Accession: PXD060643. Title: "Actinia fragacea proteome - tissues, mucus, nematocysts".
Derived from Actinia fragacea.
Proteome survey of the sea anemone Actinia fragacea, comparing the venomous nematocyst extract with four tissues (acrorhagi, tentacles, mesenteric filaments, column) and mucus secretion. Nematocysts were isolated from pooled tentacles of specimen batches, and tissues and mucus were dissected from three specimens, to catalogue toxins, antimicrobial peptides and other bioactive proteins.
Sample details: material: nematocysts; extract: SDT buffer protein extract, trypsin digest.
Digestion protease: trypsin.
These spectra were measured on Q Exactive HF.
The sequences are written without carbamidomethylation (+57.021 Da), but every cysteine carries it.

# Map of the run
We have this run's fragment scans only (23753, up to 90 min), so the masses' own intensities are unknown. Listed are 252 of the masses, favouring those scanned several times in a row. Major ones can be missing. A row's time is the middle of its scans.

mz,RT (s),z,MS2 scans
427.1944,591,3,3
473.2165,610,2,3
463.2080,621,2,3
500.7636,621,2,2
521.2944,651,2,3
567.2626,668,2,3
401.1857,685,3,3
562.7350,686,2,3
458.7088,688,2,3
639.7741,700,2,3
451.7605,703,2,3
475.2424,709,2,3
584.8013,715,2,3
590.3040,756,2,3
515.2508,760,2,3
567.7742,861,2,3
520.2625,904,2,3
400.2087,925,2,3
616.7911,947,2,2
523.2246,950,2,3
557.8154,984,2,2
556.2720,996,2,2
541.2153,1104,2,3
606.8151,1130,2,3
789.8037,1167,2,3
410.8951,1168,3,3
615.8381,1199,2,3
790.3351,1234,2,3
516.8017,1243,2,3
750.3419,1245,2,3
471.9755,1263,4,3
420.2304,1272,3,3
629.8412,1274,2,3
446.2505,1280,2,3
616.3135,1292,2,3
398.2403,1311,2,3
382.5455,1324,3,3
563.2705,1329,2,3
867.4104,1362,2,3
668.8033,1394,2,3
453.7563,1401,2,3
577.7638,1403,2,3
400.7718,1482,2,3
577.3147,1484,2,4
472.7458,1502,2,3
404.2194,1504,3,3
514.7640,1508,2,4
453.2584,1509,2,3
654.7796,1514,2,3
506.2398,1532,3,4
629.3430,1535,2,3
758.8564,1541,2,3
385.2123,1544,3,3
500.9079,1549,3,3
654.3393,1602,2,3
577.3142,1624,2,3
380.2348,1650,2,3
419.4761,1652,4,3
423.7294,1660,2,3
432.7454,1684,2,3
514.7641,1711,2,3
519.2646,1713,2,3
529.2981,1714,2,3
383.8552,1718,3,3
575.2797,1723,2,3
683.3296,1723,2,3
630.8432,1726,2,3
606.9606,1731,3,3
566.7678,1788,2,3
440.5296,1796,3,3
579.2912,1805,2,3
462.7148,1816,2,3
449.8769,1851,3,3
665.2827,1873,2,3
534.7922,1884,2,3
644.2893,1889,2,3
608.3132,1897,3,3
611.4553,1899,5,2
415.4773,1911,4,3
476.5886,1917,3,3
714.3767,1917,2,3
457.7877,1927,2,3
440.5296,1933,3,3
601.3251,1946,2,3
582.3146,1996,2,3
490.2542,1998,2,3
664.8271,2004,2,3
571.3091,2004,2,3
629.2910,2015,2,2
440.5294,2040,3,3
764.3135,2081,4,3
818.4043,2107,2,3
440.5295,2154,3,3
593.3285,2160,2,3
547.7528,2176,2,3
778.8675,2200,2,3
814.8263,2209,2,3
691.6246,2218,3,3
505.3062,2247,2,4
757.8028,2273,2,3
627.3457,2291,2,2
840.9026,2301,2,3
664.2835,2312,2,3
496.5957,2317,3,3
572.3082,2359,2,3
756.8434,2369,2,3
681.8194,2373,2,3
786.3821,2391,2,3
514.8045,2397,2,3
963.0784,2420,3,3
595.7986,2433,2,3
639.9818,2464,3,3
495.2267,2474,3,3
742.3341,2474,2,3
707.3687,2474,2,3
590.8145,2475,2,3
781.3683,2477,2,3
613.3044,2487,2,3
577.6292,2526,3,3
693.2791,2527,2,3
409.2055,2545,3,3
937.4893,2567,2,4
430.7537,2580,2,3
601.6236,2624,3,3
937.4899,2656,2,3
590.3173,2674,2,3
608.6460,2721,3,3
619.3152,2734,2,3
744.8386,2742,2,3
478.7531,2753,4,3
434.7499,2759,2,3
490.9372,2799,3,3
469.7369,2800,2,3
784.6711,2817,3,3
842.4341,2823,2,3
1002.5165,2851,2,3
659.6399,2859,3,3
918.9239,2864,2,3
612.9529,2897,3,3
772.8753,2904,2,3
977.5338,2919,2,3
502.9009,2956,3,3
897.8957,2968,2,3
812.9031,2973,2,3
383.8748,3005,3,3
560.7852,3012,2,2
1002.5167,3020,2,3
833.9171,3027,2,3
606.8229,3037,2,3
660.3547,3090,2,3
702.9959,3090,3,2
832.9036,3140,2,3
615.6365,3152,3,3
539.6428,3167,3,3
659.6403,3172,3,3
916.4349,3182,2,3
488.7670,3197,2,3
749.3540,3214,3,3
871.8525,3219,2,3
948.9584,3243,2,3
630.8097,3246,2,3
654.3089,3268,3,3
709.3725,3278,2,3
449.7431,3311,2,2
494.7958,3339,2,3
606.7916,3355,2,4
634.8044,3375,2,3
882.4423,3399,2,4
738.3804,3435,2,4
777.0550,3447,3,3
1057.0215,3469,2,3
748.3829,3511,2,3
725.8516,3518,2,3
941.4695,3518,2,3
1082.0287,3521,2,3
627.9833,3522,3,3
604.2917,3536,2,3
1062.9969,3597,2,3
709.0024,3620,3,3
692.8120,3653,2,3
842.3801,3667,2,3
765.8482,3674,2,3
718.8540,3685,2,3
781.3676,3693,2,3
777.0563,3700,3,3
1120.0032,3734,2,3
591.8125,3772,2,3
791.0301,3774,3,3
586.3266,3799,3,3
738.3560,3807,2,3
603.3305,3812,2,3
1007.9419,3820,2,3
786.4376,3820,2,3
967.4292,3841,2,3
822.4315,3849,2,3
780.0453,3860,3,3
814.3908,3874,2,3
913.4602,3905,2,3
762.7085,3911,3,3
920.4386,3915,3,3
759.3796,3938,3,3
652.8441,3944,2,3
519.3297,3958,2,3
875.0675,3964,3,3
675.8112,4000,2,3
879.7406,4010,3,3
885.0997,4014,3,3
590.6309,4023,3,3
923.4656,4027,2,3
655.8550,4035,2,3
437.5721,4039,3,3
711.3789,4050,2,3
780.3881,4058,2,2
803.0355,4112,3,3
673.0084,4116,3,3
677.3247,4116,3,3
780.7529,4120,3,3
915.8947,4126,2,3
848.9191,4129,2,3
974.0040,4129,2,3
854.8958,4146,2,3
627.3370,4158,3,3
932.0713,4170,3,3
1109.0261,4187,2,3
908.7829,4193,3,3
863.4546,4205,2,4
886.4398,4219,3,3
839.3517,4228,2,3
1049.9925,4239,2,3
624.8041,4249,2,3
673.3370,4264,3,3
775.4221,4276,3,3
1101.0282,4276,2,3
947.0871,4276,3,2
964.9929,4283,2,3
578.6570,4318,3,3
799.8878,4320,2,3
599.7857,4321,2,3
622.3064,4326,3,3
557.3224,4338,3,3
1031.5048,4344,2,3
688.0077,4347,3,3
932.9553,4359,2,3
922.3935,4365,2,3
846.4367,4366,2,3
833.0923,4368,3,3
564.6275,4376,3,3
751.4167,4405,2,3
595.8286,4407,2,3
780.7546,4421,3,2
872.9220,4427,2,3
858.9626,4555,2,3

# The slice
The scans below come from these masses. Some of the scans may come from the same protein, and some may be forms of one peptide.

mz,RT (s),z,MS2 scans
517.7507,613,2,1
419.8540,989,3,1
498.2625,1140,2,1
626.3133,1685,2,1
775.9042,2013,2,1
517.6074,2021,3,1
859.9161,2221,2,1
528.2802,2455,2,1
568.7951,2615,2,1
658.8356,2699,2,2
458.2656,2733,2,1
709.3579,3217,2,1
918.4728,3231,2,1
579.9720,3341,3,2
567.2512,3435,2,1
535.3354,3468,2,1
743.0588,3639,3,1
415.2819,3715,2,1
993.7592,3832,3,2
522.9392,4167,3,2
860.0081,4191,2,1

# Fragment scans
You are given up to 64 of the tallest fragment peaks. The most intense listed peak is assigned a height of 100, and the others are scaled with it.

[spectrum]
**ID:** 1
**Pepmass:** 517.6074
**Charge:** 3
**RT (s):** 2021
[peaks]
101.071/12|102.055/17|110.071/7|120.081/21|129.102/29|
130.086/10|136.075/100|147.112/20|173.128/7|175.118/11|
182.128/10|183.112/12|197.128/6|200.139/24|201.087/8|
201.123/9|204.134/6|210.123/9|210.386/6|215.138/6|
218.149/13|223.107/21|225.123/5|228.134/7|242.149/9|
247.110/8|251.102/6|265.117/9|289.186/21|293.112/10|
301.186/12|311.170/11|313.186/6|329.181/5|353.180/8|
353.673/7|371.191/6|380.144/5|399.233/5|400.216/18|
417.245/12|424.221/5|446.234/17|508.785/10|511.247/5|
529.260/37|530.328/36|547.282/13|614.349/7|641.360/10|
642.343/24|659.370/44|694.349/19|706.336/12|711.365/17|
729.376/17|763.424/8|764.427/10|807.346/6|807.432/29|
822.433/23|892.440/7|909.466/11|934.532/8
First choice: KAEAELSYELQAAK
Certainty: high, 99%
Not ruled out: none
From: Flotillin-2a-like (LOC116288931, A0A6P8H8U5, Actinia tenebrosa)
Annotation: imm(Y) at 136.075, y6 at 659.370, b5 at 529.260, y5 at 530.328, y1-H2O at 129.102, b2 at 200.139, b6 at 642.343, y7 at 822.433, y3 at 289.186, internal SY-CO at 223.107, y1 at 147.112, b4 at 400.216, b7 at 729.376, imm(E) at 102.055, y8-H2O++ at 446.234, b7-H2O at 711.365, y2 at 218.149, b2-NH3 at 183.112, a3 at 301.186, y4 at 417.245, imm(Q) at 101.071, y8 at 909.466, b3-H2O at 311.170, y6-H2O at 641.360, b2-H2O at 182.128, y1-NH3 at 130.086, internal YE at 293.112, internal YE-CO at 265.117, y2-NH3 at 201.123, internal LQ at 242.149, internal ELQ-H2O at 353.180, internal AE at 201.087, a6 at 614.349, b8 at 892.440, internal SY at 251.102, internal LQA at 313.186, internal ELQ at 371.191, internal SYE at 380.144, b9++ at 511.247, b3 at 329.181, y4-H2O at 399.233

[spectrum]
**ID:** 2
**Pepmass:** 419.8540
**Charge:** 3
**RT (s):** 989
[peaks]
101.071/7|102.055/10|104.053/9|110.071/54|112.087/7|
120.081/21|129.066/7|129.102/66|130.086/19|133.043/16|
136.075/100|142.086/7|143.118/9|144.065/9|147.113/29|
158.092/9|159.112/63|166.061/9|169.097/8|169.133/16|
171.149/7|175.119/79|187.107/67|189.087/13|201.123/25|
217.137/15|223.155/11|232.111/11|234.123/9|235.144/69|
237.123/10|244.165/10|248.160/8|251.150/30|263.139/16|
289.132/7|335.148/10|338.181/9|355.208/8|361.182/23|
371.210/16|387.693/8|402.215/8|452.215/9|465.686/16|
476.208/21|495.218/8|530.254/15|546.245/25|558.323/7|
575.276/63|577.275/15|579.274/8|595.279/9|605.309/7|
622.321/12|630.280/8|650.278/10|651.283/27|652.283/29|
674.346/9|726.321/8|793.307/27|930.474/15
First choice: DVLHSCPNCR
Certainty: high, 99%
Not ruled out: none
From: Cell death-inducing p53-target protein 1 homolog (LOC116295445, A0A6P8HUX7, Actinia tenebrosa)
Annotation: y1 at 175.119, a2 at 187.107, imm(H) at 110.071, y6 at 793.307, y4 at 546.245, imm(C(cam)) at 133.043, y7++ at 465.686, y2 at 335.148, internal LHS at 338.181, y1-NH3 at 158.092, imm(R-NH3) at 112.087

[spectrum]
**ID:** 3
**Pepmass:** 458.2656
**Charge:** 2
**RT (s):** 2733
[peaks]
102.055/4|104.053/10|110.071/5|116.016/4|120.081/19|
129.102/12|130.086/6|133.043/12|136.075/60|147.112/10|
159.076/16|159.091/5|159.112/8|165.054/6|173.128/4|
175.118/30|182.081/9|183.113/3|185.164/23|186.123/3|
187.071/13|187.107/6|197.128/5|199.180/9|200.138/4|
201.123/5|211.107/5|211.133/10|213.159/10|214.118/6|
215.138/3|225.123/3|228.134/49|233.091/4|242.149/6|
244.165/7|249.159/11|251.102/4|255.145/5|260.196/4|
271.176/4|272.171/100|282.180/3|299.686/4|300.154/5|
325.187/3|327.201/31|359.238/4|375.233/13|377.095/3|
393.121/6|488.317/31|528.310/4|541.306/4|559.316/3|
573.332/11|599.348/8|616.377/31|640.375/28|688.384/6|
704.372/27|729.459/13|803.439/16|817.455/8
First choice: DALQLSIR
Certainty: high, 99%
Not ruled out: none
From: Proteasome subunit alpha type (LOC116295882, A0A6P8HWG9, Actinia tenebrosa)
Annotation: y4 at 488.317, y5 at 616.377, y1 at 175.118, a2 at 159.076, b2 at 187.071, y3 at 375.233, y6 at 729.459, y5-NH3 at 599.348, b3 at 300.154, y5-H2O++ at 299.686, y2-NH3 at 271.176

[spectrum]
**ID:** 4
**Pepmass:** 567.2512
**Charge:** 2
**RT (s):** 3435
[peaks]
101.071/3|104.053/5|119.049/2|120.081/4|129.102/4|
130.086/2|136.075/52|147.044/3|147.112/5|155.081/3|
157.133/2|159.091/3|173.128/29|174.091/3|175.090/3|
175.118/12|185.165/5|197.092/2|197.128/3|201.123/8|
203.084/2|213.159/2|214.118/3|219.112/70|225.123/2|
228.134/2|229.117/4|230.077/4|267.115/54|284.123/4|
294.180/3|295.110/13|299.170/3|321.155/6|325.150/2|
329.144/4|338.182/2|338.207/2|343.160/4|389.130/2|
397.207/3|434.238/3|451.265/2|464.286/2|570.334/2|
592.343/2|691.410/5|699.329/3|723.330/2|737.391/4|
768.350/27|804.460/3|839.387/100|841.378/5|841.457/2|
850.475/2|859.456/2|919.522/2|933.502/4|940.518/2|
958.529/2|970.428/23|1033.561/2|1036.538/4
First choice: YMANCVGYR
Certainty: low, 50%
Not ruled out: none
From: WD repeat-containing protein WRAP73-like (LOC116293895, A0A6P8HXD7, Actinia tenebrosa), if the peptide is right
Annotation: y7 at 839.387, a2 at 267.115, imm(Y) at 136.075, y6 at 768.350, y8 at 970.428, b2 at 295.110, y1 at 175.118, y2-NH3 at 321.155, imm(M) at 104.053, internal MA-CO at 175.090, y2 at 338.182, internal MA at 203.084
Apparently also in the isolation window: VNDIVQAVFK (2+), giving y1 at 147.112, b2 at 214.118, y2 at 294.180, b3 at 329.144, y4 at 464.286, y5 at 592.343, y6 at 691.410, y8 at 919.522

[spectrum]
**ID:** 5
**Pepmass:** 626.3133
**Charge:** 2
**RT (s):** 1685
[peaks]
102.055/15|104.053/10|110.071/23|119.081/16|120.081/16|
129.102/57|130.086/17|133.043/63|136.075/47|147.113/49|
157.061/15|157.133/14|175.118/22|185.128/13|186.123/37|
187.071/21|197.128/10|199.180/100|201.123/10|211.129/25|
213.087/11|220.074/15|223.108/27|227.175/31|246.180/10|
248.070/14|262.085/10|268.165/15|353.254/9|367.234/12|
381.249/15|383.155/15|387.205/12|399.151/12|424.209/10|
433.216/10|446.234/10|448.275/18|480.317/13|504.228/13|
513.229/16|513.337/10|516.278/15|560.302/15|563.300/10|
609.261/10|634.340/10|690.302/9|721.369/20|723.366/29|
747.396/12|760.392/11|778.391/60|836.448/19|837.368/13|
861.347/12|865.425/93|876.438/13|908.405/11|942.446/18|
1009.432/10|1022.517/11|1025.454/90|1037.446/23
First choice: LLCSGSADSTLK
Certainty: high, 99%
Not ruled out: none
From: Notchless protein homolog 1-like (LOC116308542, A0A6P8J5A3, Actinia tenebrosa)
Annotation: a2 at 199.180, y9 at 865.425, y10 at 1025.454, imm(C(cam)) at 133.043, y8 at 778.391, y1-H2O at 129.102, y1 at 147.113, b2 at 227.175, internal AD at 187.071, y7 at 721.369, y4 at 448.275, y1-NH3 at 130.086, y10++ at 513.229, internal CS-CO at 220.074, internal CS at 248.070, y10-H2O++ at 504.228, b3 at 387.205, y5 at 563.300, y9-H2O++ at 424.209, y9++ at 433.216, y6 at 634.340

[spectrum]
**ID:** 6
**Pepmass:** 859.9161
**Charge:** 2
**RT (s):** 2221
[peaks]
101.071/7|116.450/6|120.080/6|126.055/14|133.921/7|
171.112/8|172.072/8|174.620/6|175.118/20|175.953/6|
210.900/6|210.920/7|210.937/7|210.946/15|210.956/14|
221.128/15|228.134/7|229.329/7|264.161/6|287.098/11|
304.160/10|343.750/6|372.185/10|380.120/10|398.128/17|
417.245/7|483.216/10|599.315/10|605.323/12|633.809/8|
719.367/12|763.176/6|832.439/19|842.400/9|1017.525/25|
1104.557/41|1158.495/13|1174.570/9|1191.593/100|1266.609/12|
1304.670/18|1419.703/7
First choice: GANGDISSGQLNSTLER
Certainty: high, 99%
Not ruled out: none
From: Acetyl-CoA carboxylase-like (LOC116308041, A0A6P8J2P2, Actinia tenebrosa)
Annotation: y11 at 1191.593, y10 at 1104.557, y9 at 1017.525, y1 at 175.118, y12 at 1304.670, b5-NH3 at 398.128, y5 at 605.323, y6 at 719.367, internal NGD at 287.098, y2 at 304.160, y11-NH3 at 1174.570, internal NG at 172.072, y13 at 1419.703, y3 at 417.245, internal LN at 228.134, a2 at 101.071

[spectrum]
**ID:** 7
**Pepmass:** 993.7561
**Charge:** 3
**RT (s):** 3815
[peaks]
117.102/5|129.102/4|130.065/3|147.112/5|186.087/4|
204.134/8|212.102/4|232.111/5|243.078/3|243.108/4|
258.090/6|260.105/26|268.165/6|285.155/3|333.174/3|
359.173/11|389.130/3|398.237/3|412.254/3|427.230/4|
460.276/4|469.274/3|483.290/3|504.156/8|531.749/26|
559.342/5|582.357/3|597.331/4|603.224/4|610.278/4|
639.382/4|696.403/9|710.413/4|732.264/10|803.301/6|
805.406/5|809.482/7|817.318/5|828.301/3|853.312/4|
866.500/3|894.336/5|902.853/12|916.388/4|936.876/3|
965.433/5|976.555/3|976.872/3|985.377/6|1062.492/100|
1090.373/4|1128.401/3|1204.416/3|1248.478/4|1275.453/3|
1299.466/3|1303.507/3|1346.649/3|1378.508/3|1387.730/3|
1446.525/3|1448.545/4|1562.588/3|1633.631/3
First choice: VCVFGDASHCDEANANGIPCMDVEALK
Certainty: fairly high, 90%
Not ruled out: none
From: Ribosomal protein (LOC116298102, A0A6P8IAQ9, Actinia tenebrosa)
Annotation: y9 at 1062.492, b2 at 260.105, y9++ at 531.749, b17++ at 902.853, b3 at 359.173, internal PCMDVE at 732.264, internal PCMD at 504.156, internal GIP at 268.165, internal PC at 258.090, b17-NH3++ at 894.336, b15++ at 817.318, y7 at 805.406, a2 at 232.111, y1 at 147.112, y8 at 965.433, y5 at 559.342, b13 at 1448.545, y1-H2O at 129.102, y4 at 460.276, internal AN at 186.087, internal PCMDV at 603.224, internal ANG at 243.108, b11 at 1248.478, b14 at 1562.588, y12 at 1346.649, internal PCM at 389.130, internal NGI at 285.155, b15 at 1633.631

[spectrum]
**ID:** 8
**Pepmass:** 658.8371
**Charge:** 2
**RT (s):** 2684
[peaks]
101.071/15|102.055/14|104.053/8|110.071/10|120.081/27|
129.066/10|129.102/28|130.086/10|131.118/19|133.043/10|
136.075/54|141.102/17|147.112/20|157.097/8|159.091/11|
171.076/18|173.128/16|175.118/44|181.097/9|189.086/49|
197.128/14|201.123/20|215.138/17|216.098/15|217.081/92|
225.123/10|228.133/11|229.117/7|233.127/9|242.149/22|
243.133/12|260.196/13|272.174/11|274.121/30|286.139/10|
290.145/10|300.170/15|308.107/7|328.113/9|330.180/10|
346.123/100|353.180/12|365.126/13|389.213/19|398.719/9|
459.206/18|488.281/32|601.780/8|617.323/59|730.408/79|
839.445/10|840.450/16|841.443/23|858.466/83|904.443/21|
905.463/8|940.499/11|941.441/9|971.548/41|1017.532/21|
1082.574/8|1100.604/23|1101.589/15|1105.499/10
First choice: SEEIQIEVVDR
Certainty: high, 99%
Not ruled out: none
From: Flotillin-2a-like (LOC116288931, A0A6P8H8U5, Actinia tenebrosa)
Annotation: b3 at 346.123, b2 at 217.081, y7 at 858.466, y6 at 730.408, y5 at 617.323, a2 at 189.086, y1 at 175.118, y8 at 971.548, y4 at 488.281, y7-NH3 at 841.443, internal IQ at 242.149, internal EV-CO at 201.123, y3 at 389.213, b4 at 459.206, internal EI-CO at 215.138, y7-H2O at 840.450, imm(Q) at 101.071, imm(E) at 102.055, internal EI at 243.133, internal EI-H2O at 225.123, y2 at 290.145, b3-H2O at 328.113, y9-H2O at 1082.574, internal EV at 229.117

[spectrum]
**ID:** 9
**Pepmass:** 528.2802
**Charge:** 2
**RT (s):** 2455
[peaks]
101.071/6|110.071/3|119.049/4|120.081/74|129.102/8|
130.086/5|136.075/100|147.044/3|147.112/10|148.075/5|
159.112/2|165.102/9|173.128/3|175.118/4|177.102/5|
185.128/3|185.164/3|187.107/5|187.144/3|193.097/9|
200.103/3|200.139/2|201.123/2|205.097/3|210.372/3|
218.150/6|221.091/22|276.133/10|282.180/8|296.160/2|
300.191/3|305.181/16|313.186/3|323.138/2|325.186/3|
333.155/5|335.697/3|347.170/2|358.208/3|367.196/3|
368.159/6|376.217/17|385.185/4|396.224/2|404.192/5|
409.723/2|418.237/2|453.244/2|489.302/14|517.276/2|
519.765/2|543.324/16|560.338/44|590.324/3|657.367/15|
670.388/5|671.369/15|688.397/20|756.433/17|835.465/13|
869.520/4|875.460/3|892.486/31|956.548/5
First choice: YGFQALASAK
Certainty: high, 99%
Not ruled out: none
From: ATP synthase subunit g, mitochondrial-like (LOC116297156, A0A6P8I0D5, Actinia tenebrosa)
Annotation: imm(Y) at 136.075, imm(F) at 120.081, y6 at 560.338, y9 at 892.486, b2 at 221.091, y7 at 688.397, y4 at 376.217, y3 at 305.181, y7-NH3 at 671.369, y5 at 489.302, y8 at 835.465, internal FQ at 276.133, y1 at 147.112, a2 at 193.097, y1-H2O at 129.102, y2 at 218.150, imm(Q) at 101.071, b3 at 368.159, internal GFQA at 404.192, internal GFQ at 333.155, internal GF-CO at 177.102, y1-NH3 at 130.086, y7-H2O at 670.388, y7-H2O++ at 335.697, y9-NH3 at 875.460, internal QA at 200.103, internal GF at 205.097, internal AL at 185.128, internal QAL at 313.186, y4-H2O at 358.208, internal FQA at 347.170, y8++ at 418.237, y2-NH3 at 201.123, y2-H2O at 200.139, p-NH3++ at 519.765, y8-NH3++ at 409.723

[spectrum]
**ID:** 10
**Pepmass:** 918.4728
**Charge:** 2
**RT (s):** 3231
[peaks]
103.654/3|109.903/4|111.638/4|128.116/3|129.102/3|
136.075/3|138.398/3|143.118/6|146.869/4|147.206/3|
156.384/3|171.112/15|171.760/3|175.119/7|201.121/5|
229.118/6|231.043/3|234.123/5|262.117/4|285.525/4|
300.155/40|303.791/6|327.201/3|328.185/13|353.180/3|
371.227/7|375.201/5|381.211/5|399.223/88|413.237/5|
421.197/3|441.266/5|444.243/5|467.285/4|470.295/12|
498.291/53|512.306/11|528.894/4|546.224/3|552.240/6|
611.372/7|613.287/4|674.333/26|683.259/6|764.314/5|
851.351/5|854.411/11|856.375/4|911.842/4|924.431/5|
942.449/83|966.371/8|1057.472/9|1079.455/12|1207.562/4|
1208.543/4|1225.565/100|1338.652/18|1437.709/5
First choice: AVEVVIPADPGNPDSDIK
Certainty: fairly high, 90%
Not ruled out: none
From: Acetyl-CoA carboxylase-like (LOC116308041, A0A6P8J2P2, Actinia tenebrosa)
Annotation: y12 at 1225.565, b4 at 399.223, y9 at 942.449, b5 at 498.291, b3 at 300.155, y6 at 674.333, y13 at 1338.652, b2 at 171.112, internal VEV at 328.185, a5 at 470.295, y10 at 1057.472, a4 at 371.227, b6 at 611.372, internal VE at 229.118, internal PADPGN at 552.240, a2 at 143.118, y14 at 1437.709, y9-H2O at 924.431, internal EVVI at 441.266, b4-H2O at 381.211, internal VE-CO at 201.121, y4-H2O at 444.243, y12-NH3 at 1208.543, y12++ at 613.287, y12-H2O at 1207.562, y1-H2O at 129.102

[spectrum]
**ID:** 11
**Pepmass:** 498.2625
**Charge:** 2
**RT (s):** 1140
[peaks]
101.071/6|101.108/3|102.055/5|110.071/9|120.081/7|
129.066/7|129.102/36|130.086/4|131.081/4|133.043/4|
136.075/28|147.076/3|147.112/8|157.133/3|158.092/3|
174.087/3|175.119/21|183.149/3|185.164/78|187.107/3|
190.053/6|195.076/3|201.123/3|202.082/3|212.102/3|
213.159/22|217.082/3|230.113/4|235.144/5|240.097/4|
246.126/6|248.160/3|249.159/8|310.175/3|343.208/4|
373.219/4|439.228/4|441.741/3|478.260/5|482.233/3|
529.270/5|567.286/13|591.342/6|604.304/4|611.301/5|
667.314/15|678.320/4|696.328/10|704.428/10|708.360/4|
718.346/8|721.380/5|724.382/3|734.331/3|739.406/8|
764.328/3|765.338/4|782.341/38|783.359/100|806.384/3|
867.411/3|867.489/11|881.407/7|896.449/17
First choice: VLSEQTYR
Certainty: high, 99%
Not ruled out: none
From: Protein VAC14 homolog (LOC116303981, A0A6P8ITH0, Actinia tenebrosa)
Annotation: y6 at 783.359, a2 at 185.164, imm(Y) at 136.075, b2 at 213.159, y1 at 175.119, y7 at 896.449, y4 at 567.286, y5 at 696.328, imm(Q) at 101.071, imm(E) at 102.055, y3 at 439.228, internal QT at 230.113, y5-H2O at 678.320, internal QT-H2O at 212.102, y1-NH3 at 158.092, internal SE at 217.082, internal LS at 201.123

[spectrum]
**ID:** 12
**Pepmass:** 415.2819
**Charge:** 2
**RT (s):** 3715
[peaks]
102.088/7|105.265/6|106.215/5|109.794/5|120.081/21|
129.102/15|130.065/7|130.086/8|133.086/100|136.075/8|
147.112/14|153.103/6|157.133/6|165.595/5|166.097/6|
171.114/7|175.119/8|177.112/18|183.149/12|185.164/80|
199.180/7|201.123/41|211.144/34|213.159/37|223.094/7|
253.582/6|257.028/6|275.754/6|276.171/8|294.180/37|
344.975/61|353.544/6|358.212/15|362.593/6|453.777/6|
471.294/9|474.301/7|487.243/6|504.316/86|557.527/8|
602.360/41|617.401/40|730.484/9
First choice: VIIPLFK
Certainty: medium, 80%
Not ruled out: VILPIFK [very low, 10%]; VILPLFK [very low, 10%]
I/L variants: identical fragment masses.
From: Tubulin-specific chaperone D-like (LOC116291458, A0A6P8HFE8, Actinia tenebrosa)
Annotation (first sequence): y4 at 504.316, a2 at 185.164, y5 at 617.401, b2 at 213.159, y2 at 294.180, imm(F) at 120.081, internal PLF at 358.212, y1-H2O at 129.102, y1 at 147.112, internal IPLF at 471.294, y6 at 730.484, y1-NH3 at 130.086, y2-H2O at 276.171

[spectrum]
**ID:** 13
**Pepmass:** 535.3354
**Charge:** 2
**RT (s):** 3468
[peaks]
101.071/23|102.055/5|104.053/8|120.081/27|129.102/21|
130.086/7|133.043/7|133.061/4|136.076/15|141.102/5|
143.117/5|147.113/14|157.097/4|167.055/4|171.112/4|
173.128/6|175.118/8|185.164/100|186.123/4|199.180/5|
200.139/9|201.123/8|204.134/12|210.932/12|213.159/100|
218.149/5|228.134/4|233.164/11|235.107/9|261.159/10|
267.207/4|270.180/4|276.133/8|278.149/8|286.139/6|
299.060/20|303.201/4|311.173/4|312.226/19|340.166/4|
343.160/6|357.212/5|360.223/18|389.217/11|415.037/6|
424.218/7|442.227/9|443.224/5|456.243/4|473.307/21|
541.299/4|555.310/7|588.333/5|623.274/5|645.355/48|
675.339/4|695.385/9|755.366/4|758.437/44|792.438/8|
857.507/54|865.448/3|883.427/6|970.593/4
First choice: VLVIGDLGVGK
Certainty: high, 99%
Not ruled out: none
From: Ras-related protein Rab (LOC116290082, A0A6P8HJR0, Actinia tenebrosa)
Annotation: a2 at 185.164, b2 at 213.159, y9 at 857.507, y7 at 645.355, y8 at 758.437, y5 at 473.307, y1-H2O at 129.102, b3 at 312.226, y4 at 360.223, y1 at 147.113, y2 at 204.134, y1-NH3 at 130.086, internal GDLG at 343.160, internal IGD at 286.139, y6 at 588.333, internal IG-CO at 143.117, internal GV at 157.097, y3 at 303.201, internal VIG at 270.180, y10 at 970.593, y2-H2O at 186.123, internal IG at 171.112

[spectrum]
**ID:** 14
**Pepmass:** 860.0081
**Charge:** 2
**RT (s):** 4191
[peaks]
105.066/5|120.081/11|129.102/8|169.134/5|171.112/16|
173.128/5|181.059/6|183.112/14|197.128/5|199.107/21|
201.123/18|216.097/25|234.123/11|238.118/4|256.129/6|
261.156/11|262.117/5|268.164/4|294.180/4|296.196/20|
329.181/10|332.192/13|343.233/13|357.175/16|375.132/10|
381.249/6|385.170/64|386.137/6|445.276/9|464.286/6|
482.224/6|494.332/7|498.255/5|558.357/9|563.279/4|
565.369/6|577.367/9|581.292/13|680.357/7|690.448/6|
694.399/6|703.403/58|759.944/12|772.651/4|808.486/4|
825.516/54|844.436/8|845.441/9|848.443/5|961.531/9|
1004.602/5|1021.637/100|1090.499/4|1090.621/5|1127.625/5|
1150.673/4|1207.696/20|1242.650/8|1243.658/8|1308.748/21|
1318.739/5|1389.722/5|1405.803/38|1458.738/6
First choice: VTLPTGEPVPAVLLANK
Certainty: high, 99%
Not ruled out: none
From: Ras-related protein Rab (LOC116290082, A0A6P8HJR0, Actinia tenebrosa)
Annotation: y10 at 1021.637, internal PTGE at 385.170, y14++ at 703.403, y8 at 825.516, y14 at 1405.803, internal PT at 199.107, y13 at 1308.748, y12 at 1207.696, b3-H2O at 296.196, b2 at 201.123, internal AV at 171.112, b2-H2O at 183.112, y3 at 332.192, internal PTGEPV at 581.292, y15++ at 759.944, y2 at 261.156, y5 at 558.357, y4 at 445.276, internal PVPAVL at 577.367, y1-H2O at 129.102, b7-H2O at 680.357, internal PAVLL at 494.332, internal PAVLLA at 565.369, internal PTG at 256.129, internal PVPAV at 464.286, internal PAVL at 381.249, internal PTGEP at 482.224, y14-H2O++ at 694.399, internal PV at 197.128, internal PV-CO at 169.134, a2 at 173.128, y10-NH3 at 1004.602, y11 at 1150.673, internal PVP at 294.180, y8-NH3 at 808.486, internal VPA at 268.164, internal PTG-H2O at 238.118

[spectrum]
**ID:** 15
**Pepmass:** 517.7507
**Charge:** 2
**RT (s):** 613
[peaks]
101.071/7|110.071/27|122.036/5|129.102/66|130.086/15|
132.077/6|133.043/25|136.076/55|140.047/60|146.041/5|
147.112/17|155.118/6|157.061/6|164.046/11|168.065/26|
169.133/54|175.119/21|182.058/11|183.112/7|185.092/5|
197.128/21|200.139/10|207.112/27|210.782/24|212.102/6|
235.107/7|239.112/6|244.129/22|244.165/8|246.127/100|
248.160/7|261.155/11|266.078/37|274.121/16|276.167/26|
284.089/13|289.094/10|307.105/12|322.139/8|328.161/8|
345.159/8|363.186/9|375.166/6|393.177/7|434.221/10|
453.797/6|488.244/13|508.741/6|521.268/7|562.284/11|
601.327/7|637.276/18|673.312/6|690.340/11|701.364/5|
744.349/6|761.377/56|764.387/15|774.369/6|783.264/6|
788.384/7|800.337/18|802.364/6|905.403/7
First choice: CLAQQASEK
Certainty: high, 99%
Not ruled out: none
From: Tubulin-specific chaperone D-like (LOC116291458, A0A6P8HFE8, Actinia tenebrosa)
Annotation: a2 at 246.127, y1-H2O at 129.102, y7 at 761.377, a1 at 133.043, y1 at 147.112, b2 at 274.121, y1-NH3 at 130.086, y5 at 562.284, y6 at 690.340, y4 at 434.221, y3 at 363.186, internal AQQ at 328.161, b3 at 345.159, imm(Q) at 101.071, y6-NH3 at 673.312, y7-NH3 at 744.349, p-H2O++ at 508.741

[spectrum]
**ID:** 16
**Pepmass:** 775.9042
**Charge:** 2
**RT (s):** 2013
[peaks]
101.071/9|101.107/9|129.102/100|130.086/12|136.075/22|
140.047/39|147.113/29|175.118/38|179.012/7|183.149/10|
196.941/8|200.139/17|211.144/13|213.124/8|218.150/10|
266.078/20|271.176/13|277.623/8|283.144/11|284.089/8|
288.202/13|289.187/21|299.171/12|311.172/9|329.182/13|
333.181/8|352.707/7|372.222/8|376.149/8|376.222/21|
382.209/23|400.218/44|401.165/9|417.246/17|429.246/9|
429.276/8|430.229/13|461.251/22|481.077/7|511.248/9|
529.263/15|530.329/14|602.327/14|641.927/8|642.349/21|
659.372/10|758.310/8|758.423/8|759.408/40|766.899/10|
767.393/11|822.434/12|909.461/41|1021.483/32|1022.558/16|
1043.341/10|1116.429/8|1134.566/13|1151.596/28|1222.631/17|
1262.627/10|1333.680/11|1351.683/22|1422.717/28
Same neutral mass as scan 1, at another charge and at about the same time. The peaks in common include that scan's y1, y2, y3, y4, y5, y6, y7 and y8.
First choice: KAEAELSYELQAAK
Certainty: high, 99%
Not ruled out: none
From: Flotillin-2a-like (LOC116288931, A0A6P8H8U5, Actinia tenebrosa)
Annotation: y1-H2O at 129.102, b4 at 400.218, y8 at 909.461, b9 at 1021.483, y1 at 147.113, y13 at 1422.717, y10 at 1151.596, b4-H2O at 382.209, imm(Y) at 136.075, y12 at 1351.683, y3 at 289.187, b6 at 642.349, b2 at 200.139, y4 at 417.246, y11 at 1222.631, y9 at 1022.558, b5 at 529.263, y5 at 530.329, b10 at 1134.566, y3-H2O at 271.176, b3 at 329.182, y7 at 822.434, y1-NH3 at 130.086, p-NH3++ at 767.393, p-H2O++ at 766.899, b11 at 1262.627, y6 at 659.372, y2 at 218.150, b9++ at 511.248, internal AEAE at 401.165, imm(Q) at 101.071, b3-H2O at 311.172, a1 at 101.107, a4 at 372.222

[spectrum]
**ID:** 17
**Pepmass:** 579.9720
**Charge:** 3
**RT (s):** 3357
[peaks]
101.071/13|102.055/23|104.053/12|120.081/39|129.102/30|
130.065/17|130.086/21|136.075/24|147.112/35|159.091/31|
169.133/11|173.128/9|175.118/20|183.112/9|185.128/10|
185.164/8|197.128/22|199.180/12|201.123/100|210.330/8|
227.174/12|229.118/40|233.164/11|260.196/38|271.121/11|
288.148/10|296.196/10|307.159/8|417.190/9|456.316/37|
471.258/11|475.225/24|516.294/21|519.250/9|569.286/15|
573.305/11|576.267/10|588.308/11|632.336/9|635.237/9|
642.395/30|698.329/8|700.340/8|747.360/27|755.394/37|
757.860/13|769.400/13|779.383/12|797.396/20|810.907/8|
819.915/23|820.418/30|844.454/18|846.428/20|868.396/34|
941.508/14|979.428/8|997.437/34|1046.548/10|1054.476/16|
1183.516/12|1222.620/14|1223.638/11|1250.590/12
First choice: VEMRPPSPSDWPVIK
Certainty: high, 99%
Not ruled out: none
From: ATP synthase subunit g, mitochondrial-like (LOC116297156, A0A6P8I0D5, Actinia tenebrosa)
Annotation: a2 at 201.123, b2 at 229.118, y2 at 260.196, y13++ at 755.394, y4 at 456.316, y1 at 147.112, imm(W) at 159.091, y14++ M+1 at 820.418, y1-H2O at 129.102, y5 at 642.395, y14++ at 819.915, imm(E) at 102.055, internal PV at 197.128, y1-NH3 at 130.086, b7 at 797.396, y7 at 844.454, y8 at 941.508, a7 at 769.400, imm(M) at 104.053, b7-H2O at 779.383, internal PV-CO at 169.133, y8++ at 471.258, internal MR at 288.148, internal EMR at 417.190, b5++ at 307.159, y14-H2O++ at 810.907

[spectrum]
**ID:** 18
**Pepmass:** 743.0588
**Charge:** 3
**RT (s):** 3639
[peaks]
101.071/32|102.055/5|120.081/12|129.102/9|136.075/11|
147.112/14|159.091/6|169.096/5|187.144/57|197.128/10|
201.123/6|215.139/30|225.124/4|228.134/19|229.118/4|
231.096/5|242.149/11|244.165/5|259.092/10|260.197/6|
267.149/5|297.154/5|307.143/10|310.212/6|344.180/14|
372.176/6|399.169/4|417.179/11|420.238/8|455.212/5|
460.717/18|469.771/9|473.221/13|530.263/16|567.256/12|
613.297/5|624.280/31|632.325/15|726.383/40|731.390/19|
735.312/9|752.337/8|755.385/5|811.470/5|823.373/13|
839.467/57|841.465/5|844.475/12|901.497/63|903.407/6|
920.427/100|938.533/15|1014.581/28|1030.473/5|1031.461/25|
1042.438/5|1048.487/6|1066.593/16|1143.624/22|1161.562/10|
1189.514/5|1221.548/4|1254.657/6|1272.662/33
First choice: IPMTAPVLNQIQPAQGPYCK picked at isotope +1
Certainty: fairly high, 85%
Not ruled out: none
From: Ubiquinone biosynthesis monooxygenase COQ6, mitochondrial-like (LOC116287572, A0A6P8HBQ5, Actinia tenebrosa)
Annotation: y8 at 920.427, imm(Q) at 101.071, y5 at 624.280, y9-NH3 at 1031.461, y8++ at 460.717, y1 at 147.112, y7 at 823.373, y4 at 567.256, imm(Y) at 136.075, y10 at 1161.562, y2 at 307.143, y6-NH3 at 735.312, y1-H2O at 129.102, y6 at 752.337, internal PVL at 310.212, y8-NH3 at 903.407, y9 at 1048.487, internal QPA at 297.154

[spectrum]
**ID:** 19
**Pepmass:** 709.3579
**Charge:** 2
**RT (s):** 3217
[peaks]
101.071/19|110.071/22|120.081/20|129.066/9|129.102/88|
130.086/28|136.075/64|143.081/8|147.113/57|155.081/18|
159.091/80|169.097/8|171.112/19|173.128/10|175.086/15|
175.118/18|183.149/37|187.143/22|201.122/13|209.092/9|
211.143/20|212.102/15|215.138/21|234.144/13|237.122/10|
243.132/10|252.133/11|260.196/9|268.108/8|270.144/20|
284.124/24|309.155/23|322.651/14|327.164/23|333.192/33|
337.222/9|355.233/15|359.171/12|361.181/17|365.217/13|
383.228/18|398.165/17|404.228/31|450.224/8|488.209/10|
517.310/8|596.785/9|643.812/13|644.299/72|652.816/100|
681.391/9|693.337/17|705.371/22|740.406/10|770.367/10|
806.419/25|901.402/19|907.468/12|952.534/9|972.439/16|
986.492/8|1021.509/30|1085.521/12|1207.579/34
First choice: LPGENTTGMIAWK
Certainty: high, 99%
Not ruled out: none
From: Acetyl-CoA carboxylase-like (LOC116308041, A0A6P8J2P2, Actinia tenebrosa)
Annotation: y12++ at 652.816, y1-H2O at 129.102, imm(W) at 159.091, y12-NH3++ at 644.299, y1 at 147.113, a2 at 183.149, y11 at 1207.579, y2 at 333.192, y3 at 404.228, y9 at 1021.509, y1-NH3 at 130.086, y7 at 806.419, internal PGE at 284.124, y6 at 705.371, b2 at 211.143, b9 at 901.402, internal PG at 155.081, internal PGEN at 398.165, y12-H2O++ at 643.812, y8 at 907.468, b11 at 1085.521, b8 at 770.367, y4 at 517.310

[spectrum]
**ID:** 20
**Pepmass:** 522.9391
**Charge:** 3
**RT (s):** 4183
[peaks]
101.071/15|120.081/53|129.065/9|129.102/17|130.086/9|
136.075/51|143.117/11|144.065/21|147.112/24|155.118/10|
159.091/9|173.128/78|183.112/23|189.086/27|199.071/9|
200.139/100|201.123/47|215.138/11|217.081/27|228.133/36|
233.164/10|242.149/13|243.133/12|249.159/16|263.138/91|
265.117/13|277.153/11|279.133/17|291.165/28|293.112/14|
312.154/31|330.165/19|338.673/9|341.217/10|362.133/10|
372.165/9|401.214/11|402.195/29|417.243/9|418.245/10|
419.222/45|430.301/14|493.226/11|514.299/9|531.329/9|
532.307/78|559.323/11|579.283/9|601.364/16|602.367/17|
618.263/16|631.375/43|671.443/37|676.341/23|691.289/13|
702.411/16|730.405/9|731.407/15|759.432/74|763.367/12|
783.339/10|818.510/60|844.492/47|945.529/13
First choice: DTLYESVGAVLQGSK
Certainty: high, 99%
Not ruled out: none
From: Ribosomal protein (LOC116298102, A0A6P8IAQ9, Actinia tenebrosa)
Annotation: y5 at 532.307, y8 at 759.432, imm(Y) at 136.075, y4 at 419.222, y6 at 631.375, internal VGA at 228.133, b3-H2O at 312.154, y4-NH3 at 402.195, y3 at 291.165, a2 at 189.086, b2 at 217.081, y1 at 147.112, b3 at 330.165, y1-H2O at 129.102, y7 at 702.411, imm(Q) at 101.071, y10 at 945.529, b6-H2O at 691.289, y4-H2O at 401.214, b4 at 493.226, internal VLQ at 341.217, b2-H2O at 199.071, y1-NH3 at 130.086, y5-H2O at 514.299

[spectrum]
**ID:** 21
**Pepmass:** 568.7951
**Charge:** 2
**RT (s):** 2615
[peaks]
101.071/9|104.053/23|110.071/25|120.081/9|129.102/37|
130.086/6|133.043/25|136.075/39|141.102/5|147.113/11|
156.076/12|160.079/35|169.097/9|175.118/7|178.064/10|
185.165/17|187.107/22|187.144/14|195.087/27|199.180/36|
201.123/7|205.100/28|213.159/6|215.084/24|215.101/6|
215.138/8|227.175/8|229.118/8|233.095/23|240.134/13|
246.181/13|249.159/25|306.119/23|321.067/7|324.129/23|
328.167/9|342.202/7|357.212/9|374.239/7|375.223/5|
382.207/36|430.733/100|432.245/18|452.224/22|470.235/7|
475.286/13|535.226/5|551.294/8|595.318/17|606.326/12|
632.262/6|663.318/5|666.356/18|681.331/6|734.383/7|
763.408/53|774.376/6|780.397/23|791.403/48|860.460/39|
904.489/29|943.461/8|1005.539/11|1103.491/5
First choice: MTLGQMTNIK
Certainty: medium, 75%
Not ruled out: none
Annotation: y7 at 791.403, y1-H2O at 129.102, y8 at 904.489, a2 at 205.100, b2-H2O at 215.084, b2 at 233.095, imm(M) at 104.053, y4 at 475.286, y5 at 606.326, y9 at 1005.539, y1 at 147.113, imm(Q) at 101.071, y3-NH3 at 357.212, b3-H2O at 328.167, y3 at 374.239, y6 at 734.383, y7-NH3 at 774.376, y1-NH3 at 130.086

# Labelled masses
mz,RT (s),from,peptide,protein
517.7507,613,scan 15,CLAQQASEK,Tubulin-specific chaperone D-like (A0A6P8HFE8)
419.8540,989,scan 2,DVLHSCPNCR,Cell death-inducing p53-target protein 1 homolog (A0A6P8HUX7)
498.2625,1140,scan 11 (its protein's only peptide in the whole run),VLSEQTYR,Protein VAC14 homolog (A0A6P8ITH0) (rests on one peptide)
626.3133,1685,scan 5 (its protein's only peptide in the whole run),LLCSGSADSTLK,Notchless protein homolog 1-like (A0A6P8J5A3) (rests on one peptide)
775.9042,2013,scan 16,KAEAELSYELQAAK,Flotillin-2a-like (A0A6P8H8U5)
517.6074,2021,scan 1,KAEAELSYELQAAK,Flotillin-2a-like (A0A6P8H8U5)
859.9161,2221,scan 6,GANGDISSGQLNSTLER,Acetyl-CoA carboxylase-like (A0A6P8J2P2)
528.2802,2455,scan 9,YGFQALASAK,"ATP synthase subunit g, mitochondrial-like (A0A6P8I0D5)"
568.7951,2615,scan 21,MTLGQMTNIK (uncertain),-
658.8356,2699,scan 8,SEEIQIEVVDR,Flotillin-2a-like (A0A6P8H8U5)
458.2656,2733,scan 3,DALQLSIR,Proteasome subunit alpha type (A0A6P8HWG9)
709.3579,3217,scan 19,LPGENTTGMIAWK,Acetyl-CoA carboxylase-like (A0A6P8J2P2)
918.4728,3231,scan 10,AVEVVIPADPGNPDSDIK,Acetyl-CoA carboxylase-like (A0A6P8J2P2)
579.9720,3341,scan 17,VEMRPPSPSDWPVIK,"ATP synthase subunit g, mitochondrial-like (A0A6P8I0D5)"
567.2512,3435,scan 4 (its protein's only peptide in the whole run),YMANCVGYR (only a guess),"WD repeat-containing protein WRAP73-like (A0A6P8HXD7), if the peptide is right (rests on one peptide)"
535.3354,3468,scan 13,VLVIGDLGVGK,Ras-related protein Rab (A0A6P8HJR0)
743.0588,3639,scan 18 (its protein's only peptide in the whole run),IPMTAPVLNQIQPAQGPYCK picked at isotope +1,"Ubiquinone biosynthesis monooxygenase COQ6, mitochondrial-like (A0A6P8HBQ5) (rests on one peptide)"
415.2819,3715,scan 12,VIIPLFK (I or L uncertain),Tubulin-specific chaperone D-like (A0A6P8HFE8)
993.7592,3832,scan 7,VCVFGDASHCDEANANGIPCMDVEALK,Ribosomal protein (A0A6P8IAQ9)
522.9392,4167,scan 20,DTLYESVGAVLQGSK,Ribosomal protein (A0A6P8IAQ9)
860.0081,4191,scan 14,VTLPTGEPVPAVLLANK,Ras-related protein Rab (A0A6P8HJR0)

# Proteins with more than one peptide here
- Scans 1, 8 and 16: 2 peptides of Flotillin-2a-like (LOC116288931, A0A6P8H8U5, Actinia tenebrosa). These scans cover residues 234-247 and 254-264 of its 427 residues.
- Scans 6, 10 and 19: 3 peptides of Acetyl-CoA carboxylase-like (LOC116308041, A0A6P8J2P2, Actinia tenebrosa). These scans cover residues 1110-1122, 1451-1468 and 1693-1709 of its 1813 residues.
- Scans 7 and 20: 2 peptides of Ribosomal protein (LOC116298102, A0A6P8IAQ9, Actinia tenebrosa). These scans cover residues 7-21 and 64-90 of its 216 residues.
- Scans 9 and 17: 2 peptides of ATP synthase subunit g, mitochondrial-like (LOC116297156, A0A6P8I0D5, Actinia tenebrosa). These scans cover residues 23-32 and 47-61 of its 114 residues.
- Scans 12 and 15: 2 peptides of Tubulin-specific chaperone D-like (LOC116291458, A0A6P8HFE8, Actinia tenebrosa). These scans cover residues 121-129 and 255-261 of its 431 residues.
- Scans 13 and 14: 2 peptides of Ras-related protein Rab (LOC116290082, A0A6P8HJR0, Actinia tenebrosa). These scans cover residues 14-24 and 114-130 of its 226 residues.